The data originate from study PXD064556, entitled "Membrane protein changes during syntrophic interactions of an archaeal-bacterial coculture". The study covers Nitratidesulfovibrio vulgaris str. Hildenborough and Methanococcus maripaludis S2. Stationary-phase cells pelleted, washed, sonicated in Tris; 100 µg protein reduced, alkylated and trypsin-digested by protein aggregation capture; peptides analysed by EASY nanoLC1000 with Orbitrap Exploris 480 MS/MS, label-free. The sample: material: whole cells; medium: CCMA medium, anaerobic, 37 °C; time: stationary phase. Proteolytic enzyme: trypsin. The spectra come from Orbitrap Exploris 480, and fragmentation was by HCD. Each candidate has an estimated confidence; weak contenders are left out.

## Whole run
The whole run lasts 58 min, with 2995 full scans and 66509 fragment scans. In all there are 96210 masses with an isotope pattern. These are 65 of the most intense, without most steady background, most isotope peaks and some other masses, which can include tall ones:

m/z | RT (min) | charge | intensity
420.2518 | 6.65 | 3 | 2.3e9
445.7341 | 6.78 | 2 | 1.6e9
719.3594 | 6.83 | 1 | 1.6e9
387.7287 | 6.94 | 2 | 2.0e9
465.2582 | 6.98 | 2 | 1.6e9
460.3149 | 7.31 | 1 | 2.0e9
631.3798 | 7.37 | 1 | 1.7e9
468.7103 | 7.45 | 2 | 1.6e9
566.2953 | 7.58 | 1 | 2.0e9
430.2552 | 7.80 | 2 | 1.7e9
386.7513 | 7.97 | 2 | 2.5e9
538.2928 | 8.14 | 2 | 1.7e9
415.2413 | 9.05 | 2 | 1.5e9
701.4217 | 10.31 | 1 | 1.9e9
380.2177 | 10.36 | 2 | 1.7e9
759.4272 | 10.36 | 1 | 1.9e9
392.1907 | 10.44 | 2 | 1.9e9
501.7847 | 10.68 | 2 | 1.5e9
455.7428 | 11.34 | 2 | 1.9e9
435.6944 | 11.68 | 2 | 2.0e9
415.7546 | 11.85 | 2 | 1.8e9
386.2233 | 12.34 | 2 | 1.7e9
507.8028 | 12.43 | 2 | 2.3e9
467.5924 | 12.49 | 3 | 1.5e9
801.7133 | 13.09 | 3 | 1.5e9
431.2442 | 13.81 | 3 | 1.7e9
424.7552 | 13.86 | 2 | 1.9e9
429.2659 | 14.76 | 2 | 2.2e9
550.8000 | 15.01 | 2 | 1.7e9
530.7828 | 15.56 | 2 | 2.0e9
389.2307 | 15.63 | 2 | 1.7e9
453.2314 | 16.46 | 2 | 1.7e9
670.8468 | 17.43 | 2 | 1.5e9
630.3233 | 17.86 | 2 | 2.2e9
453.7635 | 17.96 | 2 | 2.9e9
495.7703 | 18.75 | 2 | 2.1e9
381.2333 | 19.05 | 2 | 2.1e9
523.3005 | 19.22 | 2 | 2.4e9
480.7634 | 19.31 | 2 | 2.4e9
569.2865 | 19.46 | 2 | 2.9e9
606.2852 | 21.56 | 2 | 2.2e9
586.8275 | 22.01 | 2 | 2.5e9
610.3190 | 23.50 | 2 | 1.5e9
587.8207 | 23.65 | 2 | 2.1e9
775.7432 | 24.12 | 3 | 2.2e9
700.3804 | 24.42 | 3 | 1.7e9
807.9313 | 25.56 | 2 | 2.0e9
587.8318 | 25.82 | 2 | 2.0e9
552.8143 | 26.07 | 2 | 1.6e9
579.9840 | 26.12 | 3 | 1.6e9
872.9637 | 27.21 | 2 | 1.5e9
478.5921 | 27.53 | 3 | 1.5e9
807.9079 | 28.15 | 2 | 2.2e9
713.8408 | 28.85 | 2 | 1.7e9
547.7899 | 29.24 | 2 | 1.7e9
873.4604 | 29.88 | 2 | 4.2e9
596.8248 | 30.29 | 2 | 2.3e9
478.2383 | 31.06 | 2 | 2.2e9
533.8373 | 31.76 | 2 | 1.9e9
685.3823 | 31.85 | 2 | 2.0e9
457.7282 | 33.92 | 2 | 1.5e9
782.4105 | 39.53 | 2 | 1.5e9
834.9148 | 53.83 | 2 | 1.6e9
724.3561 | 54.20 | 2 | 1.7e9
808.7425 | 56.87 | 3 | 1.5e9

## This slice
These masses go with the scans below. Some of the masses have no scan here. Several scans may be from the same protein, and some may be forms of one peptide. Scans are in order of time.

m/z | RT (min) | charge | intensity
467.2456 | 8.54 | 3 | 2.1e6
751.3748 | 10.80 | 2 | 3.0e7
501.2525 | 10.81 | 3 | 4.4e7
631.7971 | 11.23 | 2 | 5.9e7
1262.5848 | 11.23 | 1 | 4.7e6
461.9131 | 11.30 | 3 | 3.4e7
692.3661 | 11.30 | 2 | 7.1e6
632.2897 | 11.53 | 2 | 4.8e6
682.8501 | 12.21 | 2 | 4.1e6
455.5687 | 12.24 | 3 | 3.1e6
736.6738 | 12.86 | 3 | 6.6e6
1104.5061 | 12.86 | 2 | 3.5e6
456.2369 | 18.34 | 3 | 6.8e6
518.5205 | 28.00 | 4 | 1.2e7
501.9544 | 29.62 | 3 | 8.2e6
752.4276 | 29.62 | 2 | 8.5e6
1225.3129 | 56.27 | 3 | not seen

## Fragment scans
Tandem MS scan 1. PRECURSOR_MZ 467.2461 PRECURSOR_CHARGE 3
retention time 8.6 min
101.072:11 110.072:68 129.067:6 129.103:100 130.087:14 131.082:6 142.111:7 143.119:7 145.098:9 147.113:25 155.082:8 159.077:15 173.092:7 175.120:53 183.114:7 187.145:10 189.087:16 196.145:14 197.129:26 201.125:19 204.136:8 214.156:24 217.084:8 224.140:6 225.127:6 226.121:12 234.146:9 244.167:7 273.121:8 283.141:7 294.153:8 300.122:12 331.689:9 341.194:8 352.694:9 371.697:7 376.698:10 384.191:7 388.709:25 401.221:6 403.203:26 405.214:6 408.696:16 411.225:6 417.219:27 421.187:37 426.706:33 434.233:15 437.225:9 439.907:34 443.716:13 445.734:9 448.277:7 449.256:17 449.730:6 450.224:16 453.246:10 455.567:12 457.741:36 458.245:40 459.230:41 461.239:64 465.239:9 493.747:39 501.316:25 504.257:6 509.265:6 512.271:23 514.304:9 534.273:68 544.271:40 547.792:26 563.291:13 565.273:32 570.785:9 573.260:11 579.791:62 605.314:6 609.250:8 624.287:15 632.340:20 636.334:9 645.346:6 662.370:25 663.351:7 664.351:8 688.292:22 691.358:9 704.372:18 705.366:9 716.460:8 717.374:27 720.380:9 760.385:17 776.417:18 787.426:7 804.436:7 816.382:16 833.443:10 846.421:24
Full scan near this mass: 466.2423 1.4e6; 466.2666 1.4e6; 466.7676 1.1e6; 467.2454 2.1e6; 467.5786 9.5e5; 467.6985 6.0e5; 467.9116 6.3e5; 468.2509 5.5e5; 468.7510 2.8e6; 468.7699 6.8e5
Match: QLATGLKDNM[Oxidation]HR
Certainty: almost certain, 99%
From: Methyl-accepting chemotaxis protein, putative (DVU_3035, Q726S1, Nitratidesulfovibrio vulgaris)
What each peak is: 110.072 is imm. H; 461.239 is precursor-H2O+++; 579.791 is y10++; 175.120 is y1; 544.271 is y9++; 493.747 is y8++; 547.792 is y10-CH4SO++; 214.156 is a2; 512.271 is y9-CH4SO++; 688.292 is y5; 408.696 is y6++; 816.382 is y6; 624.287 is y5-CH4SO; 101.072 is a1; 573.260 is y4; 453.246 is b5-H2O; 376.698 is y6-CH4SO++; 465.239 is y7++; 570.785 is y10-H2O++; 636.334 is y11++; 225.127 is b2-NH3; 224.140 is b2-H2O
Likely interfering peptide: TGNKLMDR (2+), giving 159.077 is b2; 273.121 is b3; 421.187 is y3; 514.304 is b5; 534.273 is y4; 645.346 is b6; 662.370 is y5; 776.417 is y6

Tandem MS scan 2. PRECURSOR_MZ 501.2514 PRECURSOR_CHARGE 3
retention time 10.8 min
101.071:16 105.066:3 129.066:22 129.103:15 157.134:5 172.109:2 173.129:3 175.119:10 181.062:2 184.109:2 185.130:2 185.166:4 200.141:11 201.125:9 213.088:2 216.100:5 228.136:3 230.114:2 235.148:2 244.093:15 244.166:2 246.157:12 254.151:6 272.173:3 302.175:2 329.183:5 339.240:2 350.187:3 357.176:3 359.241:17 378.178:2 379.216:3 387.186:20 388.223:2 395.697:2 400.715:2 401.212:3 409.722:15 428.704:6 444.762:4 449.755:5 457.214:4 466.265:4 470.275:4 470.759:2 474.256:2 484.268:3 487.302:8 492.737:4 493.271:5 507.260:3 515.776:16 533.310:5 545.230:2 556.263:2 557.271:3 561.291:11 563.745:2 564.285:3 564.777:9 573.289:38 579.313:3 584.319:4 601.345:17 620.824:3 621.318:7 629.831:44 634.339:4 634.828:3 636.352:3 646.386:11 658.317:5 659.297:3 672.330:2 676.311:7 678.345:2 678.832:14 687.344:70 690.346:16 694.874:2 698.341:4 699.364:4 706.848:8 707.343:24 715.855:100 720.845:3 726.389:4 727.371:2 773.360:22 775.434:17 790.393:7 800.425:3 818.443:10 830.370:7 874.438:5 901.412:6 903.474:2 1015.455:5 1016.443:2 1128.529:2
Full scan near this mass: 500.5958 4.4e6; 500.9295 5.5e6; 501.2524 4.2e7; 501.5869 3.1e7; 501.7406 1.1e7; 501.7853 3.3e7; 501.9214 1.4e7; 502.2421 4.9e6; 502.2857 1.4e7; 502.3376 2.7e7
Match: AGDIDRGTDNQLAR
Certainty: almost certain, 99%
From: Methyl-accepting chemotaxis protein, putative (DVU_3035, Q726S1, Nitratidesulfovibrio vulgaris)
What each peak is: 715.855 is y13++; 687.344 is y12++; 629.831 is y11++; 573.289 is y10++; 707.343 is y13-NH3++; 129.066 is b2; 359.241 is y3; 601.345 is y5; 515.776 is y9++; 101.071 is a2; 244.093 is b3; 678.832 is y12-NH3++; 246.157 is y2; 175.119 is y1; 564.777 is y10-NH3++; 487.302 is y4; 706.848 is y13-H2O++; 621.318 is y11-NH3++; 901.412 is b9; 216.100 is a3; 874.438 is y8; 329.183 is a4; 157.134 is int. LA-CO; 1015.455 is b10; 470.275 is y4-NH3; 584.319 is y5-NH3; 620.824 is y11-H2O++; 357.176 is b4; 507.260 is y9-NH3++; 564.285 is y10-H2O++; 563.745 is b11-NH3++; 185.130 is int. LA; 678.345 is y12-H2O++

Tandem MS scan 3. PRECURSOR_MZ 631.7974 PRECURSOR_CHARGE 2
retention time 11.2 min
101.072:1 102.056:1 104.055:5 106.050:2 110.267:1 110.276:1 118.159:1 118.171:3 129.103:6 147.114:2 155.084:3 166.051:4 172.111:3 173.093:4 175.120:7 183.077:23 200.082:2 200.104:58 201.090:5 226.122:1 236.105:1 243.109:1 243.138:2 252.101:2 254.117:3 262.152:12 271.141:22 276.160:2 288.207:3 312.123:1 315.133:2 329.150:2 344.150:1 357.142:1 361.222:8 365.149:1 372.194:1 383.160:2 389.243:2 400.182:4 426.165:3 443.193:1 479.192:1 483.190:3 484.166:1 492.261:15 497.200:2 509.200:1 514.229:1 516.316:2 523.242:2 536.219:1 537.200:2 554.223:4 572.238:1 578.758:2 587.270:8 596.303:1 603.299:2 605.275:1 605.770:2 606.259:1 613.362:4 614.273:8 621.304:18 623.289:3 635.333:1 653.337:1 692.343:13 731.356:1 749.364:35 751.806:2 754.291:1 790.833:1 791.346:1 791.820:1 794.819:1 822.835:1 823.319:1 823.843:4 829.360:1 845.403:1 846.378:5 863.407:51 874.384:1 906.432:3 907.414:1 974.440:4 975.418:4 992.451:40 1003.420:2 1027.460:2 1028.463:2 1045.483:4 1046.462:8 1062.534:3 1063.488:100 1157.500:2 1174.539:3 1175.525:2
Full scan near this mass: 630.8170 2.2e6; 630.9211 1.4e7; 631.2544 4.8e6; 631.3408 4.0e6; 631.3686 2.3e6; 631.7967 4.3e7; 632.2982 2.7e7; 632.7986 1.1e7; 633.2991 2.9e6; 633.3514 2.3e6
Match: AQAENGAEMVSR
Certainty: almost certain, 99%
From: Methyl-accepting chemotaxis protein, putative (DVU_3035, Q726S1, Nitratidesulfovibrio vulgaris)
What each peak is: 1063.488 is y10; 200.104 is b2; 863.407 is y8; 992.451 is y9; 749.364 is y7; 183.077 is b2-NH3; 271.141 is b3; 621.304 is y5; 492.261 is y4; 692.343 is y6; 262.152 is y2; 1046.462 is y10-NH3; 361.222 is y3; 587.270 is y11-H2O++; 175.120 is y1; 846.378 is y8-NH3; 104.055 is imm. M; 201.090 is int. AE; 975.418 is y9-NH3; 974.440 is y9-H2O; 1045.483 is y10-H2O; 554.223 is b6-NH3; 173.093 is int. AE-CO; 400.182 is b4; 172.111 is a2; 254.117 is b3-NH3; 623.289 is precursor-NH3++; 383.160 is b4-NH3; 315.133 is int. AEN; 603.299 is y5-H2O; 497.200 is b5-NH3; 523.242 is y10-H2O++; 514.229 is b5; 845.403 is y8-H2O; 731.356 is y7-H2O; 102.056 is imm. E; 243.109 is int. NGA; 443.193 is int. QAEN; 101.072 is imm. Q

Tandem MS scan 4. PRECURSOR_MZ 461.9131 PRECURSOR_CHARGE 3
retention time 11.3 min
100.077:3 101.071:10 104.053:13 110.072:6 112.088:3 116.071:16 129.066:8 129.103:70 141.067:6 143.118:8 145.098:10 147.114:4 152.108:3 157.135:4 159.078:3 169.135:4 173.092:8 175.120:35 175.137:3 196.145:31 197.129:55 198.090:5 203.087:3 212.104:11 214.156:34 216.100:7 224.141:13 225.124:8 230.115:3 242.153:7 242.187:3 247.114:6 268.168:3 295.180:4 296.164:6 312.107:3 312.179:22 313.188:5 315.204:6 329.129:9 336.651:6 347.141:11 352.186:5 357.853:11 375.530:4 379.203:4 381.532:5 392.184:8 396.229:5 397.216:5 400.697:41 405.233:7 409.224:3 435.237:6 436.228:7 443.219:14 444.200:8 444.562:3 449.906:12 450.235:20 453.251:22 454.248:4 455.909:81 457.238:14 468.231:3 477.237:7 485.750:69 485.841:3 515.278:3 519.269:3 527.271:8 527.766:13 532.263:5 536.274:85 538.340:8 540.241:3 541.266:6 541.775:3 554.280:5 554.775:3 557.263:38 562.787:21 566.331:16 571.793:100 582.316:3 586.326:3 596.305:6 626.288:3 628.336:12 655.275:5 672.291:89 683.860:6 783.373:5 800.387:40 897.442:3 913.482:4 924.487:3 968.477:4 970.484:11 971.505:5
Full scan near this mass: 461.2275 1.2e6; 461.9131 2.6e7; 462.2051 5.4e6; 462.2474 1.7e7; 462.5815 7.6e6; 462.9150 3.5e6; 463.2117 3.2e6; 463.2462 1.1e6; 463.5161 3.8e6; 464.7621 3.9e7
Against scan 1, this peptide measures about 16.00 Da lighter. The peaks in common include scan 1's y1. Moved by the same mass, divided by the ion's charge: scan 1's y4 to 557.263, y5 to 672.291, y6 to 800.387, y6++ to 400.697, y7++ to 457.238.
Match: QLATGLKDNMHR
Certainty: almost certain, 99%
From: Methyl-accepting chemotaxis protein, putative (DVU_3035, Q726S1, Nitratidesulfovibrio vulgaris)
What each peak is: 571.793 is y10++; 672.291 is y5; 536.274 is y9++; 455.909 is precursor-H2O+++; 485.750 is y8++; 400.697 is y6++; 800.387 is y6; 557.263 is y4; 175.120 is y1; 214.156 is a2; 453.251 is b5-H2O; 312.179 is y2; 562.787 is y10-H2O++; 566.331 is b6-H2O; 457.238 is y7++; 443.219 is y3; 224.141 is b2-H2O; 104.053 is imm. M; 628.336 is y11++; 212.104 is int. ATG-H2O; 357.853 is y9+++; 970.484 is y8; 101.071 is a1; 145.098 is int. AT-CO; 225.124 is b2-NH3; 392.184 is y6-NH3++; 527.271 is y9-H2O++; 173.092 is int. AT; 477.237 is y8-NH3++; 242.153 is b2; 405.233 is b8-H2O++; 110.072 is imm. H; 141.067 is int. TG-H2O; 296.164 is b3-NH3; 336.651 is y5++; 596.305 is b11-H2O++; 381.532 is y10+++; 313.188 is b3; 396.229 is b4-H2O; 295.180 is b3-H2O; 112.088 is imm. R-NH3; 159.078 is int. TG; 540.241 is y4-NH3; 230.115 is int. ATG; 242.187 is int. LK; 924.487 is b9-NH3

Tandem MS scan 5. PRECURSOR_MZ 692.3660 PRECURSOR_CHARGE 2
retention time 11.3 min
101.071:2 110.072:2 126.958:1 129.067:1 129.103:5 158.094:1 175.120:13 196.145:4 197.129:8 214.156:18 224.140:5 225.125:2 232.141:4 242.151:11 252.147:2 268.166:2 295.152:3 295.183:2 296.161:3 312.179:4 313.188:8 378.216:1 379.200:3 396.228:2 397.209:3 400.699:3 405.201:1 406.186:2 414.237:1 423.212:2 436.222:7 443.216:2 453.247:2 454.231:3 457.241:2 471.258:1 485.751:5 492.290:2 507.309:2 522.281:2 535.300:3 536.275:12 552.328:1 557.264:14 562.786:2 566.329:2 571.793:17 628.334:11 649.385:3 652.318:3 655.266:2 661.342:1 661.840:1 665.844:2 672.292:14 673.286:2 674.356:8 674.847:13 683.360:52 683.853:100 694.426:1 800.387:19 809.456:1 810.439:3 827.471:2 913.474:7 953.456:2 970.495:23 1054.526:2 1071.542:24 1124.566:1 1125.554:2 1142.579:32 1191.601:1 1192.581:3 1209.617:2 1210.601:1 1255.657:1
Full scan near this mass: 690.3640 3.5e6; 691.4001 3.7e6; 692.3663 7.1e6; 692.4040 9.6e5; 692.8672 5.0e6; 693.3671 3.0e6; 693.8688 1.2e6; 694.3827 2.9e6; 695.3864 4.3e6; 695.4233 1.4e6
The same neutral mass as scan 4, in a different charge state and at about the same time. Shared peaks include scan 4's y6, y6++, y7++, y8, y8++, y9++, y10++ and y11++.
Match: QLATGLKDNMHR
Certainty: almost certain, 99%
From: Methyl-accepting chemotaxis protein, putative (DVU_3035, Q726S1, Nitratidesulfovibrio vulgaris)
What each peak is: 683.853 is precursor-NH3++; 683.360 is precursor-H2O++; 1142.579 is y10; 1071.542 is y9; 970.495 is y8; 800.387 is y6; 214.156 is a2; 571.793 is y10++; 672.292 is y5; 557.264 is y4; 175.120 is y1; 536.275 is y9++; 242.151 is b2; 628.334 is y11++; 313.188 is b3; 913.474 is y7; 224.140 is b2-H2O; 485.751 is y8++; 312.179 is y2; 295.152 is y2-NH3; 454.231 is b5-NH3; 296.161 is b3-NH3; 810.439 is b8-NH3; 1192.581 is b11-NH3; 397.209 is b4-NH3; 400.699 is y6++; 101.071 is a1; 110.072 is imm. H; 396.228 is b4-H2O; 562.786 is y10-H2O++; 443.216 is y3; 566.329 is b6-H2O; 1125.554 is y10-NH3; 827.471 is b8; 457.241 is y7++; 453.247 is b5-H2O; 225.125 is b2-NH3; 1209.617 is b11; 655.266 is y5-NH3; 1255.657 is y11; 809.456 is b8-H2O; 414.237 is b4; 471.258 is b5; 1191.601 is b11-H2O; 1124.566 is y10-H2O; 694.426 is b7-H2O; 158.094 is y1-NH3

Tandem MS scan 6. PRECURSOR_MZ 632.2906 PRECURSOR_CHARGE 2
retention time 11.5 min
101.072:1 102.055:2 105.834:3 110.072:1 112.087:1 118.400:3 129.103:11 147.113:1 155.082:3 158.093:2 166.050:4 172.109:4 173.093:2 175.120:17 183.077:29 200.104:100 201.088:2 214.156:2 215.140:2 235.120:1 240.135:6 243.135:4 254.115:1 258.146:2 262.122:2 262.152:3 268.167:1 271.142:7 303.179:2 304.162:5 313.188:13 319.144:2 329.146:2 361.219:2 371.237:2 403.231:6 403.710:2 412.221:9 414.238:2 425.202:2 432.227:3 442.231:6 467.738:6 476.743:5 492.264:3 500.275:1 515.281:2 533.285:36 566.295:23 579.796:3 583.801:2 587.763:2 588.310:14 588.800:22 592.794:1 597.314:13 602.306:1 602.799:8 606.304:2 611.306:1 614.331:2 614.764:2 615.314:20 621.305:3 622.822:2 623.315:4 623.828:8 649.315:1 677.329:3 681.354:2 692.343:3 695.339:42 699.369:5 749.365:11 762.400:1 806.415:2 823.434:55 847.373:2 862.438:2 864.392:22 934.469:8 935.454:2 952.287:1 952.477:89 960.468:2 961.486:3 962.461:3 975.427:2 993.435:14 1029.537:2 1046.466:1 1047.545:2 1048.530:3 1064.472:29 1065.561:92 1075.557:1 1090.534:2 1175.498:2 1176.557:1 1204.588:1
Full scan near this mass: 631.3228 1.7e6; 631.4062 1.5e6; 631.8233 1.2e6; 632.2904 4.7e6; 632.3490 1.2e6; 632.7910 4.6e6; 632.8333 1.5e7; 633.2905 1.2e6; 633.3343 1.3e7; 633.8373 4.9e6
Against scan 3, the neutral mass is about 0.99 Da heavier. Shared peaks include scan 3's b3, y1, y2, y3, y4, y5, y6 and y7. Moved by the same mass: scan 3's y8 to 864.392, y9 to 993.435, y10 to 1064.472.
Match: AQAEN[Deamidated]GAEMVSR
Certainty: almost certain, 99%
From: Methyl-accepting chemotaxis protein, putative (DVU_3035, Q726S1, Nitratidesulfovibrio vulgaris)
What each peak is: 200.104 is b2; 1064.472 is y10; 183.077 is b2-NH3; 864.392 is y8; 175.120 is y1; 993.435 is y9; 749.365 is y7; 271.142 is b3; 172.109 is a2; 492.264 is y4; 621.305 is y5; 692.343 is y6; 262.152 is y2; 847.373 is y8-NH3; 587.763 is y11-H2O++; 975.427 is y9-H2O; 329.146 is int. QAE; 102.055 is imm. E; 361.219 is y3; 1175.498 is y11-NH3; 158.093 is y1-NH3; 1046.466 is y10-H2O; 101.072 is imm. Q; 254.115 is b3-NH3; 112.087 is imm. R-NH3

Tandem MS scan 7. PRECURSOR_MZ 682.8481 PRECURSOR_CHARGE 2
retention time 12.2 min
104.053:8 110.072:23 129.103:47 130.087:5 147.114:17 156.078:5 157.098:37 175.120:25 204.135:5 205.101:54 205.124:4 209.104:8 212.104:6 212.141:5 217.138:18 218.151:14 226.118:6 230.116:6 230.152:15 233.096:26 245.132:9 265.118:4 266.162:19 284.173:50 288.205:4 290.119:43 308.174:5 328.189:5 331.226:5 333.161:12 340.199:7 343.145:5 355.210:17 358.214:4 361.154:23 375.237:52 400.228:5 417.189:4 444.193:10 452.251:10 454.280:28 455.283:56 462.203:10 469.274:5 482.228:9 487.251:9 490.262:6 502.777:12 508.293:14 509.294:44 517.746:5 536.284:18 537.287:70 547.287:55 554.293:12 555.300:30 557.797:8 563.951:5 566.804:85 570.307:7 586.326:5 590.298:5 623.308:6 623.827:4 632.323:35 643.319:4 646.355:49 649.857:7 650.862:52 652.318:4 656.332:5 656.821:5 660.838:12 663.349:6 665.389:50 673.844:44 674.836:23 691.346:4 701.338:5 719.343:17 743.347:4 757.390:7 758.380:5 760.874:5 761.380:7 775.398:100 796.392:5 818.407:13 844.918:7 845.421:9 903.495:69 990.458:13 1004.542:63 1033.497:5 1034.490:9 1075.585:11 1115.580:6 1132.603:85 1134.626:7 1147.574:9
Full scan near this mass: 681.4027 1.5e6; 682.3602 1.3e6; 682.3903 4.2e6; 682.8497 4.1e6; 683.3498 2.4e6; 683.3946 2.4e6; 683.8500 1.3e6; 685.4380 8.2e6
Match: TMGATKEVGDSIR
Certainty: almost certain, 99%
From: Methyl-accepting chemotaxis protein, putative (DVU_3035, Q726S1, Nitratidesulfovibrio vulgaris)
What each peak is: 775.398 is y7; 566.804 is y11++; 1132.603 is y11; 903.495 is y8; 1004.542 is y9; 547.287 is y5; 205.101 is a2; 375.237 is y3; 646.355 is y6; 129.103 is int. VG-CO; 673.844 is precursor-H2O++; 290.119 is b3; 157.098 is int. VG; 632.323 is y12++; 233.096 is b2; 175.120 is y1; 361.154 is b4; 719.343 is b7; 230.152 is int. TK; 990.458 is b10; 818.407 is b8; 502.777 is y9++; 333.161 is a4; 1075.585 is y10; 462.203 is b5; 452.251 is y8++; 444.193 is b5-H2O; 104.053 is imm. M; 557.797 is y11-H2O++; 757.390 is y7-H2O; 212.104 is int. GAT-H2O; 1115.580 is y11-NH3; 230.116 is int. GAT; 490.262 is y4; 212.141 is int. TK-H2O; 701.338 is b7-H2O; 590.298 is b6; 343.145 is b4-H2O; 691.346 is a7; 358.214 is y3-NH3; 288.205 is y2

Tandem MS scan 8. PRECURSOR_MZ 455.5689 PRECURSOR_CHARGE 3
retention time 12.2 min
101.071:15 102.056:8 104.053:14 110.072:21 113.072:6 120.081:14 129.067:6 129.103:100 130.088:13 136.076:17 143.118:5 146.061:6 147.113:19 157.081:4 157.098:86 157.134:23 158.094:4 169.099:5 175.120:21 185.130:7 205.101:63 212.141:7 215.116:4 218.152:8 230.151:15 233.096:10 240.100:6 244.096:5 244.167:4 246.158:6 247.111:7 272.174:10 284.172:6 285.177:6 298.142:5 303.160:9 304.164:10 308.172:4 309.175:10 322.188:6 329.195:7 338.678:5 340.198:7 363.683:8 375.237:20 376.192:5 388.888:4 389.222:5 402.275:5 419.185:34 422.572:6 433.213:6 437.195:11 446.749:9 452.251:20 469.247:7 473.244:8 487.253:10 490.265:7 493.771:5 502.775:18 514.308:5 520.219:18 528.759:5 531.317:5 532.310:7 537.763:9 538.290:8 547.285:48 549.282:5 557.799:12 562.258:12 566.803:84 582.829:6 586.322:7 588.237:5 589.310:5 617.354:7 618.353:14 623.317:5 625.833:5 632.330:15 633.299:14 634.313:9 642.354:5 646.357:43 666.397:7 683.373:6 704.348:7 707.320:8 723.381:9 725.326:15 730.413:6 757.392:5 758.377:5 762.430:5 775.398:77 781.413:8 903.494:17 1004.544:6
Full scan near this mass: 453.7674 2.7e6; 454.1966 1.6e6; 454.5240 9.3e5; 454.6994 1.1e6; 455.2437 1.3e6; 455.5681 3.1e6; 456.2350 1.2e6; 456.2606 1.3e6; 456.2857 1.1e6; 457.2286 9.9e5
The same neutral mass as scan 7, in a different charge state and at about the same time. The peaks in common include that scan's y6, y7, y8, y8++, y9, y9++, y11++ and y12++.
Match: TMGATKEVGDSIR
Certainty: almost certain, 99%
From: Methyl-accepting chemotaxis protein, putative (DVU_3035, Q726S1, Nitratidesulfovibrio vulgaris)
What each peak is: 566.803 is y11++; 775.398 is y7; 205.101 is a2; 547.285 is y5; 646.357 is y6; 175.120 is y1; 375.237 is y3; 452.251 is y8++; 502.775 is y9++; 903.494 is y8; 632.330 is y12++; 104.053 is imm. M; 557.799 is y11-H2O++; 233.096 is b2; 102.056 is imm. E; 538.290 is y10++; 490.265 is y4; 1004.544 is y9; 757.392 is y7-H2O; 758.377 is y7-NH3; 623.317 is y12-H2O++; 493.771 is y9-H2O++; 158.094 is y1-NH3

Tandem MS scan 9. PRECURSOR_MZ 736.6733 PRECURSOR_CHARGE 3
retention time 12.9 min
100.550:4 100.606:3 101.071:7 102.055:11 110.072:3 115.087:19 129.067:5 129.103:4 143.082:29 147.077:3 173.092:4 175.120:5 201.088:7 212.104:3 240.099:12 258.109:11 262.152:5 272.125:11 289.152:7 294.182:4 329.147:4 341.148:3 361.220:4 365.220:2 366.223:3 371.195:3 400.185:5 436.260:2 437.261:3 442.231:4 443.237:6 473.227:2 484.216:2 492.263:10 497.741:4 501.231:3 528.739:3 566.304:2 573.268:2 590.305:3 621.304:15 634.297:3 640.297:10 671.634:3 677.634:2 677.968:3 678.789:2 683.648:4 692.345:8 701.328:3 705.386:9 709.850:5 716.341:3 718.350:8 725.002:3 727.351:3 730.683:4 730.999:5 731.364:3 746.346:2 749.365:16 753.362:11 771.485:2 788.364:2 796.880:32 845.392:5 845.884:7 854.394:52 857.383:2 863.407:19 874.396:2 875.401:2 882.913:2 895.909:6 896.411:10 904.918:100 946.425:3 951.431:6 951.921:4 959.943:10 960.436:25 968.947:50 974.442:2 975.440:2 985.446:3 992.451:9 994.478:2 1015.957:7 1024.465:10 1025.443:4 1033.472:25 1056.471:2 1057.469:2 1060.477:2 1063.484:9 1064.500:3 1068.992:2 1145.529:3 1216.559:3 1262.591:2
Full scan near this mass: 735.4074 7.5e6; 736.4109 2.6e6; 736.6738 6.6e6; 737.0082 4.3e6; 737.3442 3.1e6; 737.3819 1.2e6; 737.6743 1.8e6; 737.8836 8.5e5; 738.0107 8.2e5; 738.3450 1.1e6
Relative to scan 3, this peptide measures about 945.42 Da heavier. Shared peaks include that scan's y3, y4, y5, y6, y7, y8, y9 and y10. Moved by the same mass: that scan's b2 to 1145.529 (b11 here), b3 to 1216.559 (b12 here).
Match: AAEQTDSSRAQAENGAEMVSR
Certainty: almost certain, 99%
From: Methyl-accepting chemotaxis protein, putative (DVU_3035, Q726S1, Nitratidesulfovibrio vulgaris)
What each peak is: 904.918 is y17++; 854.394 is y16++; 968.947 is y18++; 796.880 is y15++; 143.082 is b2; 960.436 is y18-NH3++; 1033.472 is y19++; 115.087 is a2; 863.407 is y8; 749.365 is y7; 621.304 is y5; 240.099 is int. EQ-H2O; 272.125 is b3; 258.109 is int. EQ; 102.055 is imm. E; 753.362 is y14++; 1024.465 is y19-H2O++; 492.263 is y4; 959.943 is y18-H2O++; 896.411 is y17-NH3++; 1063.484 is y10; 992.451 is y9; 692.345 is y6; 101.071 is imm. Q; 201.088 is int. AE; 845.884 is y16-NH3++; 443.237 is int. SRAQ; 895.909 is y17-H2O++; 709.850 is y13++; 400.185 is b4; 175.120 is y1; 129.067 is int. GA; 262.152 is y2; 730.999 is precursor-NH3+++; 845.392 is y8-H2O; 329.147 is int. AEQ; 361.220 is y3; 173.092 is int. AE-CO; 501.231 is b5; 946.425 is b9; 701.328 is y13-NH3++; 1145.529 is b11; 1216.559 is b12; 1068.992 is y20++; 1262.591 is y12; 788.364 is y15-NH3++; 1060.477 is y20-NH3++; 975.440 is y9-H2O M+1; 974.442 is y9-H2O; 573.268 is b11++

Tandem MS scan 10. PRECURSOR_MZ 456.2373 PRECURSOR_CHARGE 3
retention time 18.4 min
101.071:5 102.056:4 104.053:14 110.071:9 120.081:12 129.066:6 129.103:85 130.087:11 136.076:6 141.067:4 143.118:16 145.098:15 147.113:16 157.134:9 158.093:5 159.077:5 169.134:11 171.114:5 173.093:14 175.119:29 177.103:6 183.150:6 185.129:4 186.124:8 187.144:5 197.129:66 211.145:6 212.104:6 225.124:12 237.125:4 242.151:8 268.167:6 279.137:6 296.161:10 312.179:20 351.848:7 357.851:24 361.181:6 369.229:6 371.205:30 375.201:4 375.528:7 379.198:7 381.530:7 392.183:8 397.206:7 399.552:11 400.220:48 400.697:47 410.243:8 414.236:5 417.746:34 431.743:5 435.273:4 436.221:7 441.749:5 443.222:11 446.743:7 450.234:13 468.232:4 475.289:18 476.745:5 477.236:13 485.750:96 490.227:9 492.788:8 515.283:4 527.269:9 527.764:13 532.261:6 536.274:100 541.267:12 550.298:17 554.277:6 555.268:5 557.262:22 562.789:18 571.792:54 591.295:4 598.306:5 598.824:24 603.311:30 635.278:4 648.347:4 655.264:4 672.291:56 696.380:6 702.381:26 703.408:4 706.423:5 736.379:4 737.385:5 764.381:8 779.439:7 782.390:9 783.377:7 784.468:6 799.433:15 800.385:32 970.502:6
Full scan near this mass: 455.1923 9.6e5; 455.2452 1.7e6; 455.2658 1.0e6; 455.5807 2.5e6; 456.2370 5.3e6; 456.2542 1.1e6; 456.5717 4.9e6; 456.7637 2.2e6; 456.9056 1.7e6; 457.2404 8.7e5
Compared with scan 5, the neutral mass is about 17.03 Da lighter. The peaks in common include scan 5's y4, y5, y6, y6++, y8, y8++, y9++ and y10++. Moved by the same mass: that scan's b2 to 225.124, b3 to 296.161, b4 to 397.206.
Match: [Gln->pyro-Glu]-QLATGLKDNMHR
Certainty: almost certain, 99%
From: Methyl-accepting chemotaxis protein, putative (DVU_3035, Q726S1, Nitratidesulfovibrio vulgaris)
What each peak is: 536.274 is y9++; 485.750 is y8++; 197.129 is a2; 672.291 is y5; 571.792 is y10++; 400.697 is y6++; 800.385 is y6; 175.119 is y1; 357.851 is y9+++; 557.262 is y4; 312.179 is y2; 562.789 is y10-H2O++; 143.118 is int. GL-CO; 145.098 is int. AT-CO; 104.053 is imm. M; 173.093 is int. AT; 450.234 is precursor-H2O+++; 527.764 is y9-NH3++; 477.236 is y8-NH3++; 225.124 is b2; 443.222 is y3; 296.161 is b3; 110.071 is imm. H; 527.269 is y9-H2O++; 157.134 is int. LA-CO; 392.183 is y6-NH3++; 381.530 is y10+++; 379.198 is b4-H2O; 397.206 is b4; 436.221 is b5-H2O; 970.502 is y8; 268.167 is a3; 279.137 is y4++; 101.071 is imm. Q; 476.745 is y8-H2O++; 159.077 is int. TG; 158.093 is y1-NH3; 414.236 is int. GLKD; 171.114 is int. GL; 141.067 is int. TG-H2O; 185.129 is int. LA; 655.264 is y5-NH3
Likely interfering peptide: LPVLDGNGK (2+), giving 147.113 is y1; 211.145 is b2; 375.201 is y4; 490.227 is y5; 603.311 is y6; 702.381 is y7; 799.433 is y8

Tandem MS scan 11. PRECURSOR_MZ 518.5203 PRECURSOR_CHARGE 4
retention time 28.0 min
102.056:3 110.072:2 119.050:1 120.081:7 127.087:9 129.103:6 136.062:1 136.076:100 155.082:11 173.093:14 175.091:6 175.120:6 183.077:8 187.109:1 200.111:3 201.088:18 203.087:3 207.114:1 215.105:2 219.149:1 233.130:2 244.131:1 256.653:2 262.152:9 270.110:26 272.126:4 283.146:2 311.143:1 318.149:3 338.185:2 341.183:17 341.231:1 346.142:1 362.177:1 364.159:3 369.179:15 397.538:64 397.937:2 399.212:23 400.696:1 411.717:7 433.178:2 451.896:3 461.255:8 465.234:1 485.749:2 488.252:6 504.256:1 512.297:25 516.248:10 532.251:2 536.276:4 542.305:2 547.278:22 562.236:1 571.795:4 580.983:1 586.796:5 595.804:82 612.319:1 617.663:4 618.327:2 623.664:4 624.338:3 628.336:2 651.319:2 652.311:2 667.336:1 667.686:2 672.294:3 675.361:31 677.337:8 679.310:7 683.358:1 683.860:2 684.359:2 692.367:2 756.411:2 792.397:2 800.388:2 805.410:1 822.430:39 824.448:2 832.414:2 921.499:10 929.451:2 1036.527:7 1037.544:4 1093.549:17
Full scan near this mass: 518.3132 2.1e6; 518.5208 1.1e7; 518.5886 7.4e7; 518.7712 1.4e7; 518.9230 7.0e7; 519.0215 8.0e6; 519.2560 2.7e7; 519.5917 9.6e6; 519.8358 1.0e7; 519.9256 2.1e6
Against scan 4, the neutral mass is about 687.33 Da heavier. Shared peaks include scan 4's y1, y5, y6, y6++, y8++, y9++, y10++ and y11++.
Match: AMEDLKQLATGLKDNMHR
Certainty: highly likely, 90%
From: Methyl-accepting chemotaxis protein, putative (DVU_3035, Q726S1, Nitratidesulfovibrio vulgaris)
What each peak is: 175.091 is a2; 175.120 is y1; 623.664 is y16+++; 536.276 is y9++; 571.795 is y10++; 102.056 is imm. E; 672.294 is y5; 203.087 is b2; 110.072 is imm. H; 800.388 is y6; 692.367 is y12++; 485.749 is y8++; 684.359 is y12-NH3++ M+1; 683.860 is y12-NH3++; 628.336 is y11++; 756.411 is y13++; 542.305 is y14+++; 683.358 is y12-H2O++; 400.696 is y6++; 667.336 is y17+++

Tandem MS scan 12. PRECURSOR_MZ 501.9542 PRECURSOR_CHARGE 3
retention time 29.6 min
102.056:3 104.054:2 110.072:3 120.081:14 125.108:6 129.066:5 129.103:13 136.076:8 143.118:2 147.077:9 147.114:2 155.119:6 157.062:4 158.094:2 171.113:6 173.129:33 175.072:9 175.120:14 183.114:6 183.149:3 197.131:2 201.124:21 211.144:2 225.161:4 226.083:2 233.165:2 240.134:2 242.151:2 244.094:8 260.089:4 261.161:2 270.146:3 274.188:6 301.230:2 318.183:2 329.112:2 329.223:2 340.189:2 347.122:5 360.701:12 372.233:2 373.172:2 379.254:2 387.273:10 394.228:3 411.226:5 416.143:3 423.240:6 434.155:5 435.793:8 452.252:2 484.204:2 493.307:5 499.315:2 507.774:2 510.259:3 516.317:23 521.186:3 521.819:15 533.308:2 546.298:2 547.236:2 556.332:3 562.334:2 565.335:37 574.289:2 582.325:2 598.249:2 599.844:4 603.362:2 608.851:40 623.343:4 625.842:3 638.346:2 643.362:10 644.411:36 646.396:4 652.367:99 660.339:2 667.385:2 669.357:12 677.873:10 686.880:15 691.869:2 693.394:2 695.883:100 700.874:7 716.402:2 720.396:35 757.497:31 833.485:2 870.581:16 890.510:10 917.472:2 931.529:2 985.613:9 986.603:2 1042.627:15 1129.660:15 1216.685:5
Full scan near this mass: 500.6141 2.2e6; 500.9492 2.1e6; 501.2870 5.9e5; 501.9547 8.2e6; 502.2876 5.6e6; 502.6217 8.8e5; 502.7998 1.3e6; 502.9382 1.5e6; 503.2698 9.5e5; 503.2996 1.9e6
Match: LSSSSGDLLKEIVR
Certainty: almost certain, 99%
From: Methyl-accepting chemotaxis protein, putative (DVU_3035, Q726S1, Nitratidesulfovibrio vulgaris)
What each peak is: 695.883 is y13++; 652.367 is y12++; 608.851 is y11++; 565.335 is y10++; 644.411 is y5; 173.129 is a2; 757.497 is y6; 516.317 is y4; 201.124 is b2; 870.581 is y7; 686.880 is y13-H2O++; 1042.627 is y9; 1129.660 is y10; 521.819 is y9++; 175.120 is y1; 387.273 is y3; 643.362 is y12-H2O++; 175.072 is int. SS; 147.077 is int. SS-CO; 985.613 is y8; 435.793 is y7++; 274.188 is y2; 183.114 is b2-H2O; 1216.685 is y11; 493.307 is y8++; 347.122 is int. SSGD; 260.089 is int. SGD; 157.062 is int. SS-H2O; 599.844 is y11-H2O++; 556.332 is y10-H2O++; 270.146 is b3-H2O; 102.056 is imm. E; 373.172 is int. SGDL; 379.254 is y6++; 158.094 is y1-NH3

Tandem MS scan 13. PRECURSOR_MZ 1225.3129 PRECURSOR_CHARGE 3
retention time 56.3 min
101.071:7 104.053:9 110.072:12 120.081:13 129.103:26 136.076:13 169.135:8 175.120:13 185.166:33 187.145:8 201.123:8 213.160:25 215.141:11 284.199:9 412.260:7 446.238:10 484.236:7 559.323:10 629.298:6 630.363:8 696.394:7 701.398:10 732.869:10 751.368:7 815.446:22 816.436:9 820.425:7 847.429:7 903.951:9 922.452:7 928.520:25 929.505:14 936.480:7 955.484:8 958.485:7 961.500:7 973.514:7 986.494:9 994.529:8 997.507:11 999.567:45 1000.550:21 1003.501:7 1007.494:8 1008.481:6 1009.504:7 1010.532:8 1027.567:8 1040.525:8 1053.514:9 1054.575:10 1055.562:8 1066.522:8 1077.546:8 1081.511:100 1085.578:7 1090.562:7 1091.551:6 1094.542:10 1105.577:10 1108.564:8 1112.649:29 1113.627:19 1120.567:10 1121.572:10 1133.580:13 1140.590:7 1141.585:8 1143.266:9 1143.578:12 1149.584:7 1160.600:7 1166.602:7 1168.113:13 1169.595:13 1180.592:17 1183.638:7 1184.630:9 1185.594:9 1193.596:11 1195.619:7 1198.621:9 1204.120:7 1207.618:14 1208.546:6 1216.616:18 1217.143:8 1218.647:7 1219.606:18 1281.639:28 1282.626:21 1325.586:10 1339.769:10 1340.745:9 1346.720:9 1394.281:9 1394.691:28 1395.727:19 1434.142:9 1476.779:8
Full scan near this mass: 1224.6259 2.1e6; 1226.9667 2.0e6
Match: LGQQSEAIGHVMNVINDIADQTNLLALNAAIEAAR
Certainty: highly likely, 90%
From: Methyl-accepting chemotaxis protein, putative (DVU_3035, Q726S1, Nitratidesulfovibrio vulgaris)
What each peak is: 999.567 is y10; 1112.649 is y11; 1281.639 is b24++; 928.520 is y9; 815.446 is y8; 1395.727 is y26++; 1219.606 is precursor-NH3+++; 175.120 is y1; 110.072 is imm. H; 1121.572 is b11 M+1; 701.398 is y7; 559.323 is y5; 1105.577 is y21++; 1339.769 is y13; 446.238 is y4; 1120.567 is b11; 732.869 is b14++; 903.951 is b17++; 1053.514 is b20++; 104.053 is imm. M; 630.363 is y6; 1040.525 is y20-NH3++; 412.260 is int. NLLA; 1003.501 is b10-H2O; 101.071 is imm. Q

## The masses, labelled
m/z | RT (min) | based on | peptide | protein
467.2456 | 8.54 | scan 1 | QLATGLKDNM[Oxidation]HR | Methyl-accepting chemotaxis protein, putative (Q726S1)
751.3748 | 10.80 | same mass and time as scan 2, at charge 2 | AGDIDRGTDNQLAR | Methyl-accepting chemotaxis protein, putative (Q726S1)
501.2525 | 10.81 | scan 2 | AGDIDRGTDNQLAR | Methyl-accepting chemotaxis protein, putative (Q726S1)
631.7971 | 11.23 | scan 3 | AQAENGAEMVSR | Methyl-accepting chemotaxis protein, putative (Q726S1)
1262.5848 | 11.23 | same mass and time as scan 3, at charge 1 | AQAENGAEMVSR | Methyl-accepting chemotaxis protein, putative (Q726S1)
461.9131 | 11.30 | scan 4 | QLATGLKDNMHR | Methyl-accepting chemotaxis protein, putative (Q726S1)
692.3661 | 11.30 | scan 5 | QLATGLKDNMHR | Methyl-accepting chemotaxis protein, putative (Q726S1)
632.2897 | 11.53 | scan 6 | AQAEN[Deamidated]GAEMVSR | Methyl-accepting chemotaxis protein, putative (Q726S1)
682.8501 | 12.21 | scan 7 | TMGATKEVGDSIR | Methyl-accepting chemotaxis protein, putative (Q726S1)
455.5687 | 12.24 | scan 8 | TMGATKEVGDSIR | Methyl-accepting chemotaxis protein, putative (Q726S1)
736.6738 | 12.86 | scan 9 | AAEQTDSSRAQAENGAEMVSR | Methyl-accepting chemotaxis protein, putative (Q726S1)
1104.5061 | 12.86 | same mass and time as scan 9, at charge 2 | AAEQTDSSRAQAENGAEMVSR | Methyl-accepting chemotaxis protein, putative (Q726S1)
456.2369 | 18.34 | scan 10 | [Gln->pyro-Glu]-QLATGLKDNMHR | Methyl-accepting chemotaxis protein, putative (Q726S1)
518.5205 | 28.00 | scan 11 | AMEDLKQLATGLKDNMHR | Methyl-accepting chemotaxis protein, putative (Q726S1)
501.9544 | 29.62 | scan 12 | LSSSSGDLLKEIVR | Methyl-accepting chemotaxis protein, putative (Q726S1)
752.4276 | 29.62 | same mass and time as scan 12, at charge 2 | LSSSSGDLLKEIVR | Methyl-accepting chemotaxis protein, putative (Q726S1)
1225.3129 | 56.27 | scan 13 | LGQQSEAIGHVMNVINDIADQTNLLALNAAIEAAR | Methyl-accepting chemotaxis protein, putative (Q726S1)

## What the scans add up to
- Scans 1, 2, 3, 4, 5, 6, 7, 8, 9, 10, 11, 12 and 13: 8 peptides of Methyl-accepting chemotaxis protein, putative (DVU_3035, Q726S1, Nitratidesulfovibrio vulgaris). These scans cover residues 291-304, 329-349, 353-405, 427-439 and 465-478 of its 550 residues.